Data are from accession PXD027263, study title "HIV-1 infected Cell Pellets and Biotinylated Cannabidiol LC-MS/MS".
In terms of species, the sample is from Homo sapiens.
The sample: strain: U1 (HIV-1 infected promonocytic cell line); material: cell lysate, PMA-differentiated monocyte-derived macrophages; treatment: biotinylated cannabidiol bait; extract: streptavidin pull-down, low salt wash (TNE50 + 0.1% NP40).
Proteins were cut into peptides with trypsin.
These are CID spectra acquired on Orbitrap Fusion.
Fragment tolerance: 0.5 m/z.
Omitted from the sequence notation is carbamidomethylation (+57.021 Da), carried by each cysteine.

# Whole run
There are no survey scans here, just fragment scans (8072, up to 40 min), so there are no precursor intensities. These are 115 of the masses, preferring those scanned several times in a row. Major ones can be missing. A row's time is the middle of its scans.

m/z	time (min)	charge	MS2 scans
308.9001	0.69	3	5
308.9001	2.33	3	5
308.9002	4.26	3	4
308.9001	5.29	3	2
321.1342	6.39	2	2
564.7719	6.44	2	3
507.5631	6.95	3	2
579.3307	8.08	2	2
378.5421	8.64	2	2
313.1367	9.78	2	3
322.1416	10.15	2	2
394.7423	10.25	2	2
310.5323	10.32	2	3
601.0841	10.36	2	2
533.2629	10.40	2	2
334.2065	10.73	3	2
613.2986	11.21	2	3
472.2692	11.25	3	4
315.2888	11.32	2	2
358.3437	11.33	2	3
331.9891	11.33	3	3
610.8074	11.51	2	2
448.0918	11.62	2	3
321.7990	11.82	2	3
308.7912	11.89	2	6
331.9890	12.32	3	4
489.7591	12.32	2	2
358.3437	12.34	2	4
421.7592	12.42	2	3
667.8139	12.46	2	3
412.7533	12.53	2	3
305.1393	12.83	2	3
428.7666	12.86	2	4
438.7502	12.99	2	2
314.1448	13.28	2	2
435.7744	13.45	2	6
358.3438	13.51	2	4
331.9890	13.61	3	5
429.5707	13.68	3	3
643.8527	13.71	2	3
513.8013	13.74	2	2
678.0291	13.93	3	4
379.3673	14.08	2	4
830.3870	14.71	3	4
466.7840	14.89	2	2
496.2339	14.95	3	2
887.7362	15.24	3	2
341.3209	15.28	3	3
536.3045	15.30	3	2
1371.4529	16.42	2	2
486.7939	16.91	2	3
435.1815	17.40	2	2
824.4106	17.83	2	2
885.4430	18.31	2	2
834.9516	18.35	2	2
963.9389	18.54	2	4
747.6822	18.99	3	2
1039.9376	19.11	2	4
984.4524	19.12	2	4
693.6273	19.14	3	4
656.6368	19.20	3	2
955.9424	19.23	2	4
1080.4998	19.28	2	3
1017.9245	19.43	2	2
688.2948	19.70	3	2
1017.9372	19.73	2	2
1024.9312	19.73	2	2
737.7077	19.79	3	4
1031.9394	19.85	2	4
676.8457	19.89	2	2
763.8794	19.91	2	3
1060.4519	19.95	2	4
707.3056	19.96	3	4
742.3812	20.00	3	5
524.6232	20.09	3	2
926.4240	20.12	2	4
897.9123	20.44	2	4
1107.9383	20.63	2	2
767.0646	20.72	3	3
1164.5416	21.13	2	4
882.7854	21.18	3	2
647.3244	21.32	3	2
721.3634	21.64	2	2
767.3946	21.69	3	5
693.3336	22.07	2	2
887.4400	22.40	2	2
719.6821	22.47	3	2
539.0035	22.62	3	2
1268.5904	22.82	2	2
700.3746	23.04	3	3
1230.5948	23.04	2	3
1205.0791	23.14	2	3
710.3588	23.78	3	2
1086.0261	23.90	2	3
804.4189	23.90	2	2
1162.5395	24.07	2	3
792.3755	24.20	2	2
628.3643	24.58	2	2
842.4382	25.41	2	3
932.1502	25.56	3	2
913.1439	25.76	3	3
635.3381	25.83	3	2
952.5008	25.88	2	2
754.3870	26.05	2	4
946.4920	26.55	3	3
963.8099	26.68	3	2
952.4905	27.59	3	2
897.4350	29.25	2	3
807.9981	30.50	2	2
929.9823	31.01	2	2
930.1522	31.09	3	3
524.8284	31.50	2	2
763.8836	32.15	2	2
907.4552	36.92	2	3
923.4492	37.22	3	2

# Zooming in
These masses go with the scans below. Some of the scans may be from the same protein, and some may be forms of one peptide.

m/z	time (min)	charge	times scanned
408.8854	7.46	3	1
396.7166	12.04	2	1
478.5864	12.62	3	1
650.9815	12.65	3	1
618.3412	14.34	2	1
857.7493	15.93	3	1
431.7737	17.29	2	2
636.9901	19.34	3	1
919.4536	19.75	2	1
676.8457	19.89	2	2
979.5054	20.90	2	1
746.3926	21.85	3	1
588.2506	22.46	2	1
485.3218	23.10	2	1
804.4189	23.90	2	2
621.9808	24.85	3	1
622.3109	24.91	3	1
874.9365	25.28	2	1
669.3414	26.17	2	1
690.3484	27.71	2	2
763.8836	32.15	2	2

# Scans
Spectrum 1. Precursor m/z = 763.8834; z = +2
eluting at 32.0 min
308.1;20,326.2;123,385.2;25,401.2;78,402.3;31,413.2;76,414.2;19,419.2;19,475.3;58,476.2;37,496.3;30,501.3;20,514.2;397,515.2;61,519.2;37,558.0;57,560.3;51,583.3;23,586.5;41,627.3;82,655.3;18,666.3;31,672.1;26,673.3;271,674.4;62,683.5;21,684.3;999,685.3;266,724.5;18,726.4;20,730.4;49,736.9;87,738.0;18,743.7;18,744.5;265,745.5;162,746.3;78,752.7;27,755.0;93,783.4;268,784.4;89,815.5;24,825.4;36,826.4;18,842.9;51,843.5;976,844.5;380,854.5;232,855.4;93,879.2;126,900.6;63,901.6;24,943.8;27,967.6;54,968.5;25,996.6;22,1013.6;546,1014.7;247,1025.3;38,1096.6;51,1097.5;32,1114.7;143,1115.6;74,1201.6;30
Match: LGIM(ox)ELAVGLTSCF
Confidence in the match: high, 99%
Fragment assignments: 326.2: y2, 514.2: y4, 627.3: y5, 684.3: y6, 783.4: y7, 854.5: y8, 967.6: y9, 560.3: b5, 673.3: b6, 744.5: b7, 843.5: b8, 900.6: b9, 1013.6: b10, 1114.7: b11, 1201.6: b12, 308.1: y2-H2O, 666.3: y6-H2O, 726.4: b7-H2O, 825.4: b8-H2O, 815.5: a8, 755.0: p-H2O 2+, 515.2: y4 isotope, 674.4: b6 isotope, 685.3: y6 isotope, 745.5: b7 isotope, 784.4: y7 isotope, 844.5: b8 isotope, 855.4: y8 isotope, 901.6: b9 isotope, 968.5: y9 isotope, 1014.7: b10 isotope, 1115.6: b11 isotope

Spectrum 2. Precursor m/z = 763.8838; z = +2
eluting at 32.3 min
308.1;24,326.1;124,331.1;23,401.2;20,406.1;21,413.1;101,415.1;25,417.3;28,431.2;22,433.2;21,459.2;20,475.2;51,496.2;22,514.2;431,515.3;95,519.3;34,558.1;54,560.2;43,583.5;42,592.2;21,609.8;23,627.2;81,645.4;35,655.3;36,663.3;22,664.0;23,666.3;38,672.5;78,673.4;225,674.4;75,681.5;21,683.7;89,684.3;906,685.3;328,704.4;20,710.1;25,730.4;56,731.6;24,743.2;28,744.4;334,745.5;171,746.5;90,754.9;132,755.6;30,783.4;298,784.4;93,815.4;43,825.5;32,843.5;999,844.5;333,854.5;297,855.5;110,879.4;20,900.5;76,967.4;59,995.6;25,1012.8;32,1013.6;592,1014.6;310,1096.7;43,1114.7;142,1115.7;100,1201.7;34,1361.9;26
The same precursor as scan 1 and at about the same time. Shared peaks include that scan's b11, b12, y2, y4, y5, y6, y7 and y8.
Match: LGIM(ox)ELAVGLTSCF
Confidence in the match: high, 99%
Fragment assignments: 326.1: y2, 413.1: y3, 514.2: y4, 627.2: y5, 684.3: y6, 783.4: y7, 854.5: y8, 431.2: b4, 560.2: b5, 673.4: b6, 744.4: b7, 843.5: b8, 900.5: b9, 1013.6: b10, 1114.7: b11, 1201.7: b12, 308.1: y2-H2O, 496.2: y4-H2O, 666.3: y6-H2O, 655.3: b6-H2O, 825.5: b8-H2O, 995.6: b10-H2O, 645.4: a6, 754.9: p-H2O 2+, 515.3: y4 isotope, 674.4: b6 isotope, 685.3: y6 isotope, 745.5: b7 isotope, 784.4: y7 isotope, 844.5: b8 isotope, 855.5: y8 isotope, 1014.6: b10 isotope, 1115.7: b11 isotope

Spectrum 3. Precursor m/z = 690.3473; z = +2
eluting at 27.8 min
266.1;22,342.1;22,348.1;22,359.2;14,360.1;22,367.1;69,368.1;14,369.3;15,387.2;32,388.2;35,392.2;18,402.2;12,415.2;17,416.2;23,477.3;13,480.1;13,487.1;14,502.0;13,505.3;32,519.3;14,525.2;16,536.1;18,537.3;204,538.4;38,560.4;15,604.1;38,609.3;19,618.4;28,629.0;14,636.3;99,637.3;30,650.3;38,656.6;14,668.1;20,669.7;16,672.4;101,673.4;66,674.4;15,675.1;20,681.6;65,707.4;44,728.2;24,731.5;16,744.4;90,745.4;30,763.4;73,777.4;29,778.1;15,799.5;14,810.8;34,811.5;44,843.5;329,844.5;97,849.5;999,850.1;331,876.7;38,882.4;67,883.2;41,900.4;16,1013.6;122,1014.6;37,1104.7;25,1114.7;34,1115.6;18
Against scan 1, the neutral mass is about 147.07 Da lighter. Recurring here: that scan's b6, b7, b8, b10 and b11. Moved by the same mass: scan 1's y4 to 367.1 (y3 here), y6 to 537.3 (y5 here), y7 to 636.3 (y6 here), y8 to 707.4 (y7 here).
Match: LGIM(ox)ELAVGLTSC
Confidence in the match: high, 99%
Fragment assignments: 266.1: y2, 367.1: y3, 537.3: y5, 636.3: y6, 707.4: y7, 673.4: b6, 744.4: b7, 843.5: b8, 1013.6: b10, 1114.7: b11, 618.4: y6-H2O, 882.4: b9-H2O, 681.6: p-H2O 2+, 368.1: y3 isotope, 538.4: y5 isotope, 637.3: y6 isotope, 674.4: b6 isotope, 745.4: b7 isotope, 844.5: b8 isotope, 1014.6: b10 isotope, 1115.6: b11 isotope

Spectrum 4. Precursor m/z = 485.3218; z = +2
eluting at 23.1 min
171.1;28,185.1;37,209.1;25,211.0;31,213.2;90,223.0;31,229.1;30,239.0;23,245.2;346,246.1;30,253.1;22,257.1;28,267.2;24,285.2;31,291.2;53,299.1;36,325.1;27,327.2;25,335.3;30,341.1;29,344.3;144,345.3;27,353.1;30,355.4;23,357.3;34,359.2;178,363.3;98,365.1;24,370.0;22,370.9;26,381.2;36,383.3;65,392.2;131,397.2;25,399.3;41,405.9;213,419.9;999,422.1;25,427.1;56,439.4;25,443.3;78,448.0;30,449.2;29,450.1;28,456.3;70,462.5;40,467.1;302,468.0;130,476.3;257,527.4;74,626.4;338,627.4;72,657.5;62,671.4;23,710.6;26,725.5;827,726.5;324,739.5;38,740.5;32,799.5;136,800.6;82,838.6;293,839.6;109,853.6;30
Match: AVKDLVVLL
Confidence in the match: high, 99%
Fragment assignments: 245.2: y2, 344.3: y3, 443.3: y4, 671.4: y6, 799.5: y7, 171.1: b2, 527.4: b5, 626.4: b6, 725.5: b7, 363.3: b7 2+, 838.6: b8, 419.9: b8 2+, 397.2: b4-NH3, 476.3: p-H2O 2+, 627.4: b6 isotope, 726.5: b7 isotope, 800.6: y7 isotope, 839.6: b8 isotope

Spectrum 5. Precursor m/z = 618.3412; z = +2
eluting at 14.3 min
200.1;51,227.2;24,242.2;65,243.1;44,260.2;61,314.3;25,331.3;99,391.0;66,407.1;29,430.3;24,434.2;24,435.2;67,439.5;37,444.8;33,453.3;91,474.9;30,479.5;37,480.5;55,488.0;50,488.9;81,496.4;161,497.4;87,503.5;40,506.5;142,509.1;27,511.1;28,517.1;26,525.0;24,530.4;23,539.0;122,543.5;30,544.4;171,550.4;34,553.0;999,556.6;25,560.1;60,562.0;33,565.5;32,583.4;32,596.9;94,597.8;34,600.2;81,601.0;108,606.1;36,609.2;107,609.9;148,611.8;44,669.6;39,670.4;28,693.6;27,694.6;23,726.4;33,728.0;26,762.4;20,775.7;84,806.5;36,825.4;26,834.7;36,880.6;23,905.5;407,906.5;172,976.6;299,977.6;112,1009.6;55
Match: ILEAHQNVAQL
Confidence in the match: high, 99%
Fragment assignments: 260.2: y2, 331.3: y3, 430.3: y4, 544.4: y5, 880.6: y8, 1009.6: y9, 227.2: b2, 806.5: b7, 905.5: b8, 453.3: b8 2+, 976.6: b9, 488.9: b9 2+, 242.2: y2-H2O, 314.3: y3-NH3, 496.4: y9-H2O 2+, 553.0: b10 2+ or y10-H2O 2+, 609.2: p-H2O 2+, 906.5: b8 isotope, 977.6: b9 isotope

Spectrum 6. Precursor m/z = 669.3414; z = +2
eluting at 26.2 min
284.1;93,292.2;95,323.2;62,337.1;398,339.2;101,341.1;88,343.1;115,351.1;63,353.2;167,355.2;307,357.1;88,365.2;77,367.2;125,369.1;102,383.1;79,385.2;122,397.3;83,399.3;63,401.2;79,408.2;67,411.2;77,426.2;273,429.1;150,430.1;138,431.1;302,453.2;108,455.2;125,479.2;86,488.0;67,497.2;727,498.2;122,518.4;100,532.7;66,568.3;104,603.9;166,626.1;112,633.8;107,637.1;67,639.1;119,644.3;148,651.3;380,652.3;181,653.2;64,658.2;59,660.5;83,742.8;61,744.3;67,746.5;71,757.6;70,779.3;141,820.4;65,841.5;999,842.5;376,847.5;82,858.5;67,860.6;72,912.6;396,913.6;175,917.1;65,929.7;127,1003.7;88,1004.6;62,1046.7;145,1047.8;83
Match: AAPGEAPPELLCL
Confidence in the match: medium, 65%
Fragment assignments: 292.2: y2, 518.4: y4, 841.5: y7, 912.6: y8, 426.2: b5, 497.2: b6, 820.4: b9, 1046.7: b11, 408.2: b5-H2O, 479.2: b6-H2O, 660.5: p-H2O 2+, 498.2: b6 isotope, 842.5: y7 isotope, 913.6: y8 isotope, 1047.8: b11 isotope

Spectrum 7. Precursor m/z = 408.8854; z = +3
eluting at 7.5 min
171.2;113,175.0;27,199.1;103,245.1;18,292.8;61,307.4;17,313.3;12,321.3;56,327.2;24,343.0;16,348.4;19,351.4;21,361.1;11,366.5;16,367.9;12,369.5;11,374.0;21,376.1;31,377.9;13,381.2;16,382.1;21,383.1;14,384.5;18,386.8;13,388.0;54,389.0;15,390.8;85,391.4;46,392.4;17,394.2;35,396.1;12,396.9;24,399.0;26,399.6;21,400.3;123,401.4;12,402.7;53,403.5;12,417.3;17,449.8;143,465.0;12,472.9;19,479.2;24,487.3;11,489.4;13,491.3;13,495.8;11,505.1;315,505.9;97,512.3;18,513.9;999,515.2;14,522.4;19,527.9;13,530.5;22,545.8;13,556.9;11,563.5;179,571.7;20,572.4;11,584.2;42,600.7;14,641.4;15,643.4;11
Match: VVQGKEPAHLM(ox)
Confidence in the match: high, 98%
Fragment assignments: 584.2: y5, 292.8: y5 2+, 449.8: y8 2+, 513.9: y9 2+, 563.5: y10 2+, 199.1: b2, 327.2: b3, 321.3: b6 2+, 530.5: b10 2+, 171.2: a2, 505.1: y9-H2O 2+ or y9-NH3 2+

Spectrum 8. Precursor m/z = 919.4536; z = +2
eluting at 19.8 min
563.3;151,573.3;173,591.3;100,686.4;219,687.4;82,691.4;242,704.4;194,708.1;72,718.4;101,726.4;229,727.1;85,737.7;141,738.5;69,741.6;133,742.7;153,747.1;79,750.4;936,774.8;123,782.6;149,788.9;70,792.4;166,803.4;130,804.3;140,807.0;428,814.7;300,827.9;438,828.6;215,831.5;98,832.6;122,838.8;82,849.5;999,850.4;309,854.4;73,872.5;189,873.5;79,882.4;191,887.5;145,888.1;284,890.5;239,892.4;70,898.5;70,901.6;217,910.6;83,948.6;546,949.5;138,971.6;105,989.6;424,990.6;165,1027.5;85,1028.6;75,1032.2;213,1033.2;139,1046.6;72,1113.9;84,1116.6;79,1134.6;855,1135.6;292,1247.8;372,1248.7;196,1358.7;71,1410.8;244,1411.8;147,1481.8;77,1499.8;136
Match: TPSAAYLWVGTGASEAEK
Confidence in the match: high, 99%
Fragment assignments: 563.3: y5, 691.4: y7, 792.4: y8, 849.5: y9, 948.6: y10, 1134.6: y11, 1247.8: y12, 1410.8: y13, 1481.8: y14, 741.6: y14 2+, 591.3: b6, 704.4: b7, 890.5: b8, 989.6: b9, 1046.6: b10, 1116.6: y11-H2O, 573.3: b6-H2O, 686.4: b7-H2O, 872.5: b8-H2O, 971.6: b9-H2O, 910.6: p-H2O 2+, 687.4: b7-H2O isotope, 850.4: y9 isotope, 949.5: y10 isotope, 990.6: b9 isotope, 1135.6: y11 isotope, 1248.7: y12 isotope, 1411.8: y13 isotope

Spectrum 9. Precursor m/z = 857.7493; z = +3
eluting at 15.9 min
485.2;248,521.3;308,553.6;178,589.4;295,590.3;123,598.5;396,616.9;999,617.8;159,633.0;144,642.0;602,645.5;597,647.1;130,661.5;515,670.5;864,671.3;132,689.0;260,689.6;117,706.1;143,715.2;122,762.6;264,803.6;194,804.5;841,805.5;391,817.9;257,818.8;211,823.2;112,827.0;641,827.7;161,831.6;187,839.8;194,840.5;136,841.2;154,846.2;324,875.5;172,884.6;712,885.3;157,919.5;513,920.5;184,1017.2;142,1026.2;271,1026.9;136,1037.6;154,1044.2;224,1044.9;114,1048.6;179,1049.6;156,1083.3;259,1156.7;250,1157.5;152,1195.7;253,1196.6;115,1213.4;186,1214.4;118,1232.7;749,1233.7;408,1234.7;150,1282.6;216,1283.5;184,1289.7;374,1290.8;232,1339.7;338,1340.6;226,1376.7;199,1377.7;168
Match: AGEARPGPTAESASGPSEDPSVNFLK
Confidence in the match: high, 99%
Fragment assignments: 521.3: y4, 804.5: y7, 919.5: y8, 1048.6: y9, 1232.7: y11, 616.9: y11 2+, 1289.7: y12, 645.5: y12 2+, 1376.7: y13, 689.0: y13 2+, 1044.2: y21 2+, 485.2: b5, 1037.6: b11, 1195.7: b13, 598.5: b13 2+, 1282.6: b14, 642.0: b14 2+, 1339.7: b15, 670.5: b15 2+, 762.6: b17 2+, 827.0: b18 2+, 884.6: b19 2+, 1026.2: b22 2+, 1083.3: b23 2+, 1156.7: b24 2+, 589.4: b13-H2O 2+, 633.0: b14-H2O 2+, 661.5: b15-H2O 2+, 817.9: b18-H2O 2+, 875.5: b19-H2O 2+, 1017.2: b22-H2O 2+, 1213.4: b25 2+ or y24-H2O 2+, 805.5: y7 isotope, 920.5: y8 isotope, 1196.6: b13 isotope, 1233.7: y11 isotope, 1283.5: b14 isotope, 1290.8: y12 isotope, 1340.6: b15 isotope, 1377.7: y13 isotope

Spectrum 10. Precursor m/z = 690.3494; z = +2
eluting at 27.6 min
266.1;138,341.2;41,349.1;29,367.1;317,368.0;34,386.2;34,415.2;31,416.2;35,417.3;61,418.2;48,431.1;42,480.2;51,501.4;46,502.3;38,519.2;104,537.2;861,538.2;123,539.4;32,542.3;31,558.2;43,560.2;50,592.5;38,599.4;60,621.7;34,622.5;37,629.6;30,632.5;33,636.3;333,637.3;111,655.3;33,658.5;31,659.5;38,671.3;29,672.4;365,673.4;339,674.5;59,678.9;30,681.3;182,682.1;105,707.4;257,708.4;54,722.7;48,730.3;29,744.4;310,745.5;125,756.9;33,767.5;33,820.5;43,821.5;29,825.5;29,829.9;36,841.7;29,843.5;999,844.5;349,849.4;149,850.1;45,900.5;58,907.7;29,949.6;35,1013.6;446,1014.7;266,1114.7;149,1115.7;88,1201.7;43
The same precursor as scan 3 and at about the same time. Recurring here: that scan's b8, b10, b11, y2, y3, y5, y6 and y7.
Match: LGIM(ox)ELAVGLTSC
Confidence in the match: high, 99%
Fragment assignments: 266.1: y2, 367.1: y3, 480.2: y4, 537.2: y5, 636.3: y6, 707.4: y7, 820.5: y8, 949.6: y9, 431.1: b4, 560.2: b5, 744.4: b7, 843.5: b8, 900.5: b9, 1013.6: b10, 1114.7: b11, 1201.7: b12, 349.1: y3-H2O, 519.2: y5-H2O, 542.3: b5-H2O, 655.3: b6-H2O, 825.5: b8-H2O, 681.3: p-H2O 2+, 368.0: y3 isotope, 538.2: y5 isotope, 637.3: y6 isotope, 708.4: y7 isotope, 745.5: b7 isotope, 821.5: y8 isotope, 844.5: b8 isotope, 1014.7: b10 isotope, 1115.7: b11 isotope

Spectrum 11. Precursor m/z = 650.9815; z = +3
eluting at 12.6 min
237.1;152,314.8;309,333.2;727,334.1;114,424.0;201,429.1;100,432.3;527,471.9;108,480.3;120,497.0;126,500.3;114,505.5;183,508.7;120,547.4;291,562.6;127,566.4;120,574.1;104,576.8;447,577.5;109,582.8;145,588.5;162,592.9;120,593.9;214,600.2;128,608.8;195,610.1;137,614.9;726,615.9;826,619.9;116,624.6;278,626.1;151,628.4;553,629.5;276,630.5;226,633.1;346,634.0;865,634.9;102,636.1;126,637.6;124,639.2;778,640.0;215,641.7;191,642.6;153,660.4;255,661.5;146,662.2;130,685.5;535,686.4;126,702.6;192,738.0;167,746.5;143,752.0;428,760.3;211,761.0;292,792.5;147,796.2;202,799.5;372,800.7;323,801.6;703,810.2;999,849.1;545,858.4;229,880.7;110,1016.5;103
Match: VHPNVICDGCNGPVVGTR
Confidence in the match: high, 99%
Fragment assignments: 333.2: y3, 432.3: y4, 628.4: y6, 314.8: y6 2+, 685.5: y7, 799.5: y8, 480.3: y9 2+, 1016.5: y10, 508.7: y10 2+, 566.4: y11 2+, 237.1: b2, 547.4: b5, 660.4: b6, 497.0: b9 2+, 576.8: b10 2+, 634.0: b11 2+, 760.3: b14 2+, 810.2: b15 2+, 629.5: y6 isotope, 686.4: y7 isotope

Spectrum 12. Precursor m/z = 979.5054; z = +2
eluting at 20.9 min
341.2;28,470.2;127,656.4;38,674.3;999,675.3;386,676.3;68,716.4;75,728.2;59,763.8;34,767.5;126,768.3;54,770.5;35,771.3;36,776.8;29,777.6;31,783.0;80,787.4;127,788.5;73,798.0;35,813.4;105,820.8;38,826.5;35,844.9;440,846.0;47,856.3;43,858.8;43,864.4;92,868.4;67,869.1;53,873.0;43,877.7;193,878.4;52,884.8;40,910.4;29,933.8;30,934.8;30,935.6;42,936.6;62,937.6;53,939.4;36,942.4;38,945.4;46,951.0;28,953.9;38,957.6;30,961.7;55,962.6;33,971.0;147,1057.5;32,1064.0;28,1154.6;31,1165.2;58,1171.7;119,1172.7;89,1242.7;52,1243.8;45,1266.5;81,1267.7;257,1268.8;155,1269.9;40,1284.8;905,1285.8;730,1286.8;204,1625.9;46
Match: QLSSSGRPTASVIPSGVEW
Confidence in the match: fairly high, 90%
Fragment assignments: 674.3: y6, 787.4: y7, 1242.7: y12, 716.4: b7, 813.4: b8, 1171.7: b12, 1284.8: b13, 877.7: b18 2+, 656.4: y6-H2O, 1154.6: b12-NH3, 1267.7: b13-NH3, 957.6: a10, 675.3: y6 isotope, 788.5: y7 isotope, 1172.7: b12 isotope, 1243.8: y12 isotope, 1268.8: b13-NH3 isotope, 1285.8: b13 isotope

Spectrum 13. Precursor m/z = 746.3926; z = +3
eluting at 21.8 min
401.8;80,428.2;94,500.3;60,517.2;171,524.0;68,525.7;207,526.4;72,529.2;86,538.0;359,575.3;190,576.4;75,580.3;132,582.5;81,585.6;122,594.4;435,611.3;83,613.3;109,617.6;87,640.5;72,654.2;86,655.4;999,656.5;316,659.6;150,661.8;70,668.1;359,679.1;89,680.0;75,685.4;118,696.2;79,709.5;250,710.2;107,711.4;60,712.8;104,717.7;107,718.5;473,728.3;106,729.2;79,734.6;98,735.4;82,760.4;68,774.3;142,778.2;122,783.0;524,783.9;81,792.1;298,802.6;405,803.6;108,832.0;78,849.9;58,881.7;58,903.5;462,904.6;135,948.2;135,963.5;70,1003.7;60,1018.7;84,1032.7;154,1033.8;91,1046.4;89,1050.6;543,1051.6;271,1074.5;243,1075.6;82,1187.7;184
Match: ALQDFKEGNAIFTFPNTPVK
Confidence in the match: high, 99%
Fragment assignments: 655.4: y6, 802.6: y7, 401.8: y7 2+, 903.5: y8, 1050.6: y9, 582.5: y10 2+, 428.2: b4, 575.3: b5, 1074.5: b10, 538.0: b10 2+, 1187.7: b11, 594.4: b11 2+, 668.1: b12 2+, 718.5: b13 2+, 792.1: b14 2+, 948.2: b17 2+, 1046.4: b19 2+, 709.5: b13-H2O 2+, 783.0: b14-H2O 2+, 685.4: b6-H2O or y18 3+, 576.4: b5 isotope, 656.5: y6 isotope, 803.6: y7 isotope, 904.6: y8 isotope, 1051.6: y9 isotope, 1075.6: b10 isotope

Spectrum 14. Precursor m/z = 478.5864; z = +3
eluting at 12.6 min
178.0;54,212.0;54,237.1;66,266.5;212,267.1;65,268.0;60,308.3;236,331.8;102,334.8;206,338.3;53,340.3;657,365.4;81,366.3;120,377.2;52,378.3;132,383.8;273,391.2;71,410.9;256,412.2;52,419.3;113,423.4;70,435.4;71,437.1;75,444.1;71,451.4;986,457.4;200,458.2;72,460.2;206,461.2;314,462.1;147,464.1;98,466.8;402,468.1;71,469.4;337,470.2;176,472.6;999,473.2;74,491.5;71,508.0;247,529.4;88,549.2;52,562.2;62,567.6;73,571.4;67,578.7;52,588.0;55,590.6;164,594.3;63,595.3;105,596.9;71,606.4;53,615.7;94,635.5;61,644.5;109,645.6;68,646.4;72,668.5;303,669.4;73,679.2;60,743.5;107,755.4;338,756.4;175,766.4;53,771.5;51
Match: HVTPPM(ox)SPPDVLK
Confidence in the match: high, 99%
Fragment assignments: 571.4: y5, 668.5: y6, 334.8: y6 2+, 755.4: y7, 378.3: y7 2+, 451.4: y8 2+, 237.1: b2, 338.3: b3, 435.4: b4, 679.2: b6, 340.3: b6 2+, 766.4: b7, 383.8: b7 2+, 588.0: b11 2+, 644.5: b12 2+, 529.4: b10-H2O 2+, 472.6: p-H2O 3+, 669.4: y6 isotope, 756.4: y7 isotope

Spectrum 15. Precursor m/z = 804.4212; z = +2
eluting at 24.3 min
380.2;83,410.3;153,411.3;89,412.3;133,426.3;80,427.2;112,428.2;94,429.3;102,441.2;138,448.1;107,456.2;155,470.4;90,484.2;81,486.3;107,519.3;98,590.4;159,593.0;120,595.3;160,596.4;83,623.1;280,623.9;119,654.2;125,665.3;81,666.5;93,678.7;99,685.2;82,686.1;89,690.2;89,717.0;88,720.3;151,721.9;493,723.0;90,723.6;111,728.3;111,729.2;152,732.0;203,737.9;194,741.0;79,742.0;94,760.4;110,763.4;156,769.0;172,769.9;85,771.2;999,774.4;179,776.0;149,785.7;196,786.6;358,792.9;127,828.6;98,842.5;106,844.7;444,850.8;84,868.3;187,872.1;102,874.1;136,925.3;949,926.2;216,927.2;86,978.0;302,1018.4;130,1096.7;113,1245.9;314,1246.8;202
Match: FSQPLFQAVAAICR
Confidence in the match: very low, 35%
Fragment assignments: 448.1: y3, 519.3: y4, 590.4: y5, 760.4: y7, 1245.9: y11, 720.3: b6, 721.9: y13-H2O 2+, 1246.8: y11 isotope

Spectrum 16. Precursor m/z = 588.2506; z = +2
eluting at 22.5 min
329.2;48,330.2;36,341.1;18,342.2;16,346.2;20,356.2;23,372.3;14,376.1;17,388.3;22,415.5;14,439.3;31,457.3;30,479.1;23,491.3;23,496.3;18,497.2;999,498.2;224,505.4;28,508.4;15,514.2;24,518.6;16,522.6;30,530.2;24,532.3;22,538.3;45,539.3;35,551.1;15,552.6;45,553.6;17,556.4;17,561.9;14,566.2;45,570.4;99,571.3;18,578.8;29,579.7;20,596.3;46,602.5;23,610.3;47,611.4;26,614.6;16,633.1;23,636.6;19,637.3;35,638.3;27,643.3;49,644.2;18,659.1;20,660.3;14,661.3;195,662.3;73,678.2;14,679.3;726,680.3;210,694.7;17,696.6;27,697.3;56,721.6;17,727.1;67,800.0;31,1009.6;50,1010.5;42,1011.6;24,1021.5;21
Match: SEDFSLPAYM(ox)
Confidence in the match: high, 99%
Fragment assignments: 329.2: y2, 497.2: y4, 610.3: y5, 697.3: y6, 479.1: b4, 566.2: b5, 679.3: b6, 661.3: b6-H2O, 538.3: a5, 498.2: y4 isotope, 662.3: b6-H2O isotope, 680.3: b6 isotope

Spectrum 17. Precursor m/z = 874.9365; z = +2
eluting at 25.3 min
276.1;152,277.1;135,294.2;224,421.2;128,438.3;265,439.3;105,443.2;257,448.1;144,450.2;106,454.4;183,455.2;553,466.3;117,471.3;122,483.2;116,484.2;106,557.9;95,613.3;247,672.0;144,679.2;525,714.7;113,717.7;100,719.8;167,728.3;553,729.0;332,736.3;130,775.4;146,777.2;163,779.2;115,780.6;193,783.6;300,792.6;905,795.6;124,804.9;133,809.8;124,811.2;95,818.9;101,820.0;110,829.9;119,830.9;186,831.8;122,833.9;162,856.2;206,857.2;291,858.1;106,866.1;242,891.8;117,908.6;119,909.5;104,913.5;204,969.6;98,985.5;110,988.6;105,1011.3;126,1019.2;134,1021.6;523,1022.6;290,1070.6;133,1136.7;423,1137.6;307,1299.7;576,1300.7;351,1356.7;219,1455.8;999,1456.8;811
Match: LLTHWEQLDYGVQF
Confidence in the match: high, 99%
Fragment assignments: 294.2: y2, 450.2: y4, 613.3: y5, 728.3: y6, 969.6: y8, 908.6: b7, 1021.6: b8, 1136.7: b9, 1299.7: b10, 1356.7: b11, 679.2: b11 2+, 1455.8: b12, 792.6: b13 2+, 276.1: y2-H2O, 866.1: p-H2O 2+, 1022.6: b8 isotope, 1137.6: b9 isotope, 1300.7: b10 isotope, 1456.8: b12 isotope

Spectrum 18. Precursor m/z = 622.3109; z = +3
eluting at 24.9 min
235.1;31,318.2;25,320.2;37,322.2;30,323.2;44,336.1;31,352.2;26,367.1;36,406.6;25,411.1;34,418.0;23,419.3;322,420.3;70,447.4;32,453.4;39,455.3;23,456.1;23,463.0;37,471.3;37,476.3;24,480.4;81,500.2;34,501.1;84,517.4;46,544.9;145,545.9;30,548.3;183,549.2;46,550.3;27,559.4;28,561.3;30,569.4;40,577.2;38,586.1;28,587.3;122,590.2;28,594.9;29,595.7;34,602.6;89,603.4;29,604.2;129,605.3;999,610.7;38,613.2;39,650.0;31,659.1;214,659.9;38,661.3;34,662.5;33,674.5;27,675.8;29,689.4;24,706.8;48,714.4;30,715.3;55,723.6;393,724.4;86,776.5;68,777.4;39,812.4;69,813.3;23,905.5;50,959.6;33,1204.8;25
Match: KIPNPDFFEDLEPFR at M+1
Confidence in the match: very low, 35%
Lower-ranked matches: KIPN(deam)PDFFEDLEPFR, very low, 20%
The extra dalton could be deamidation or an isotope peak.
Fragment assignments for the leading candidate: 419.3: y3, 548.3: y4, 776.5: y6, 905.5: y7, 959.6: b8, 480.4: b8 2+, 544.9: b9 2+, 602.6: b10 2+, 659.1: b11 2+, 723.6: b12 2+, 420.3: y3 isotope, 549.2: y4 isotope, 777.4: y6 isotope

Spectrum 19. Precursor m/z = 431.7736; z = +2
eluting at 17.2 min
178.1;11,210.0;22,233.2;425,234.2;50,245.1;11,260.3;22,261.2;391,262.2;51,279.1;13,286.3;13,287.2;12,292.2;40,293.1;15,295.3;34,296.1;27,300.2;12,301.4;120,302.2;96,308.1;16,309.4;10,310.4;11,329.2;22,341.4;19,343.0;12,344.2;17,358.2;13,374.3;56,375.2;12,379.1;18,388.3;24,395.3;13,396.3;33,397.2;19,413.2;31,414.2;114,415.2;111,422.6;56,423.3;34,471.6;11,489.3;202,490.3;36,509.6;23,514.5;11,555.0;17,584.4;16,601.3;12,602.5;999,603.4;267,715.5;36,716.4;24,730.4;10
Match: PYLTKLK
Confidence in the match: medium, 80%
Lower-ranked matches: FIKDVIK, very low, 20%
The evidence is split between these peptides.
Fragment assignments for the leading candidate: 260.3: y2, 388.3: y3, 489.3: y4, 602.5: y5, 261.2: b2, 374.3: b3, 603.4: b5, 716.4: b6, 233.2: a2, 375.2: b3 isotope, 490.3: y4 isotope

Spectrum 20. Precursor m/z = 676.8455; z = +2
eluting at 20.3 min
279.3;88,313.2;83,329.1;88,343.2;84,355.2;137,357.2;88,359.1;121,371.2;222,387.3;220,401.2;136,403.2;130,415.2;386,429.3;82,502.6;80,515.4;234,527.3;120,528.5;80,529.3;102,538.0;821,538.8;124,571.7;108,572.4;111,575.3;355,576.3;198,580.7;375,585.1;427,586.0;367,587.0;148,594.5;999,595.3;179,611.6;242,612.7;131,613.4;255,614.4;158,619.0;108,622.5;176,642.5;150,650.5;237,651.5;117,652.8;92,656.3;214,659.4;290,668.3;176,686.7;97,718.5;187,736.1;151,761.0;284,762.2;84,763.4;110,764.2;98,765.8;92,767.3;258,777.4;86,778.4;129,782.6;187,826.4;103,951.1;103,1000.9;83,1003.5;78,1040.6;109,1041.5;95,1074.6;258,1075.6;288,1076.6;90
Relative to scan 13, the neutral mass is about 884.48 Da lighter. The peaks in common include that scan's b5, b10, b10 2+ and b11 2+.
Match: ALQDFKEGNAIF
Confidence in the match: high, 98%
Fragment assignments: 279.3: y2, 650.5: y6, 778.4: y7, 1040.6: y9, 585.1: y10 2+, 313.2: b3, 575.3: b5, 1003.5: b9, 502.6: b9 2+, 1074.6: b10, 538.0: b10 2+, 594.5: b11 2+, 651.5: y6 isotope

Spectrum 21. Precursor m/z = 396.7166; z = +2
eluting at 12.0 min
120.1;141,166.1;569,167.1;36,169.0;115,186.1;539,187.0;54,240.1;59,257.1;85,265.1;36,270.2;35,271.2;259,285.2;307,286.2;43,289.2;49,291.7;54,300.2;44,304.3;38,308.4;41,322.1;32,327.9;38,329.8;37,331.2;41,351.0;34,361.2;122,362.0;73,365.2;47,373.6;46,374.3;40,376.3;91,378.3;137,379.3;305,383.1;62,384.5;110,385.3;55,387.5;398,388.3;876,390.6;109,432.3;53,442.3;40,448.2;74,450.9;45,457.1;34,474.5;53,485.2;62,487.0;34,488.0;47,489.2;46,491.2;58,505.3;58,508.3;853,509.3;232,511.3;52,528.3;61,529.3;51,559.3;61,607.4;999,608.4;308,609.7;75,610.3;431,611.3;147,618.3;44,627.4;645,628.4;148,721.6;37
Match: ANVDKVF
Confidence in the match: fairly high, 95%
Fragment assignments: 166.1: y1, 508.3: y4, 607.4: y5, 361.2: y6 2+, 186.1: b2, 285.2: b3, 528.3: b5, 627.4: b6, 376.3: y3-NH3, 169.0: b2-NH3, 383.1: b4-NH3, 511.3: b5-NH3, 610.3: b6-NH3, 257.1: a3, 387.5: p-H2O 2+, 120.1: imm. F, 509.3: y4 isotope, 608.4: y5 isotope, 611.3: b6-NH3 isotope, 628.4: b6 isotope

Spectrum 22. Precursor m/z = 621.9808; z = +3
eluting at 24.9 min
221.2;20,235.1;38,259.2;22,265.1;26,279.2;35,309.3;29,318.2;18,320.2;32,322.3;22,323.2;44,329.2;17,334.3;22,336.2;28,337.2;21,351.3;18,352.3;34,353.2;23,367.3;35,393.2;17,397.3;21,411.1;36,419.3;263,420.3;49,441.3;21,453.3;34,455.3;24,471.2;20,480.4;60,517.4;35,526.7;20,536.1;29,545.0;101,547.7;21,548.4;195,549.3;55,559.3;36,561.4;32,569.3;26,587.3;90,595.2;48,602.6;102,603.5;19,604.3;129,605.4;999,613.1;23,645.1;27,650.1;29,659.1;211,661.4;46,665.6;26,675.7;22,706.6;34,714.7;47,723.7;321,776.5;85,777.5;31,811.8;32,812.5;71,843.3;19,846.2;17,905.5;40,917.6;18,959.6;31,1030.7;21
Match: KIPNPDFFEDLEPFR
Confidence in the match: high, 99%
Fragment assignments: 419.3: y3, 548.4: y4, 661.4: y5, 776.5: y6, 905.5: y7, 665.6: b6, 812.5: b7, 959.6: b8, 480.4: b8 2+, 545.0: b9 2+, 602.6: b10 2+, 659.1: b11 2+, 723.7: b12 2+, 420.3: y3 isotope, 549.3: y4 isotope, 777.5: y6 isotope

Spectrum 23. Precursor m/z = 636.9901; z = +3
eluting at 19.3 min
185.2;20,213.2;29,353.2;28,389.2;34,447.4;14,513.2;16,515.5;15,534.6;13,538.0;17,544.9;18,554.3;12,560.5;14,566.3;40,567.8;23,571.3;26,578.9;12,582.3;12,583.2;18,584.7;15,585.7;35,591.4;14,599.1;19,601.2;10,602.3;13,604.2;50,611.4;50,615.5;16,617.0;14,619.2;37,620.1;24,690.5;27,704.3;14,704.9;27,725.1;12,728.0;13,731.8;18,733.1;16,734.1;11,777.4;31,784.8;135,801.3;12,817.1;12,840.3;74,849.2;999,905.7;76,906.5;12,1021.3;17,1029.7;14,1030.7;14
Match: VIECWFVEDASGKGLAK
Confidence in the match: fairly high, 90%
Fragment assignments: 611.4: y12 2+, 784.8: y14 2+, 849.2: y15 2+, 566.3: y15 3+, 905.7: y16 2+, 604.2: y16 3+, 213.2: b2

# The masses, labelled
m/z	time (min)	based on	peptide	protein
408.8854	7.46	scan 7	VVQGKEPAHLM(ox)	GSN
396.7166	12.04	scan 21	ANVDKVF	RALA (or a close relative)
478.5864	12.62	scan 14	HVTPPM(ox)SPPDVLK	SQOR
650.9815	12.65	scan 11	VHPNVICDGCNGPVVGTR	SQSTM1
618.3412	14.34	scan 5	ILEAHQNVAQL	FERMT3
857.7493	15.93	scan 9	AGEARPGPTAESASGPSEDPSVNFLK	SQSTM1
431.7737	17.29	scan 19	PYLTKLK (uncertain)	SAMD9, if the peptide is right
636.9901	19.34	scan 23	VIECWFVEDASGKGLAK	TAPBP
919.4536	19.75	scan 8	TPSAAYLWVGTGASEAEK	GSN
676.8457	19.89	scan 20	ALQDFKEGNAIF	SQOR
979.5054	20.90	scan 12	QLSSSGRPTASVIPSGVEW	SQOR
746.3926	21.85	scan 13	ALQDFKEGNAIFTFPNTPVK	SQOR
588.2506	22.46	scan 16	SEDFSLPAYM(ox)	COX4I1
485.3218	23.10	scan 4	AVKDLVVLL	HSP90AB1 (or a close relative)
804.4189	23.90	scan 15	FSQPLFQAVAAICR (only a guess)	FERMT3, if the peptide is right
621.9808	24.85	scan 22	KIPNPDFFEDLEPFR	CANX
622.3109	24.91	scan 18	KIPNPDFFEDLEPFR at M+1 (only a guess)	CANX, if the peptide is right
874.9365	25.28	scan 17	LLTHWEQLDYGVQF	ORMDL1
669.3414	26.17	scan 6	AAPGEAPPELLCL (uncertain)	TAPBP, if the peptide is right
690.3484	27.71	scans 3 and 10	LGIM(ox)ELAVGLTSC	COX8A
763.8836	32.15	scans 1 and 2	LGIM(ox)ELAVGLTSCF	COX8A

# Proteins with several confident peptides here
- Scans 1, 2, 3 and 10: 2 peptides of Cytochrome c oxidase subunit 8A, mitochondrial (COX8A, P10176). These scans cover residues 35-48 of its 69 residues.
- Scans 7 and 8: 2 peptides of Gelsolin (GSN, P06396). These scans cover residues 526-536 and 598-615 of its 782 residues.
- Scans 9 and 11: 2 peptides of Sequestosome-1 (SQSTM1, Q13501). These scans cover residues 122-139 and 213-238 of its 440 residues.
- Scans 12, 13, 14 and 20: 4 peptides of Sulfide:quinone oxidoreductase, mitochondrial (SQOR, Q9Y6N5). These scans cover residues 95-113, 181-200 and 293-305 of its 450 residues.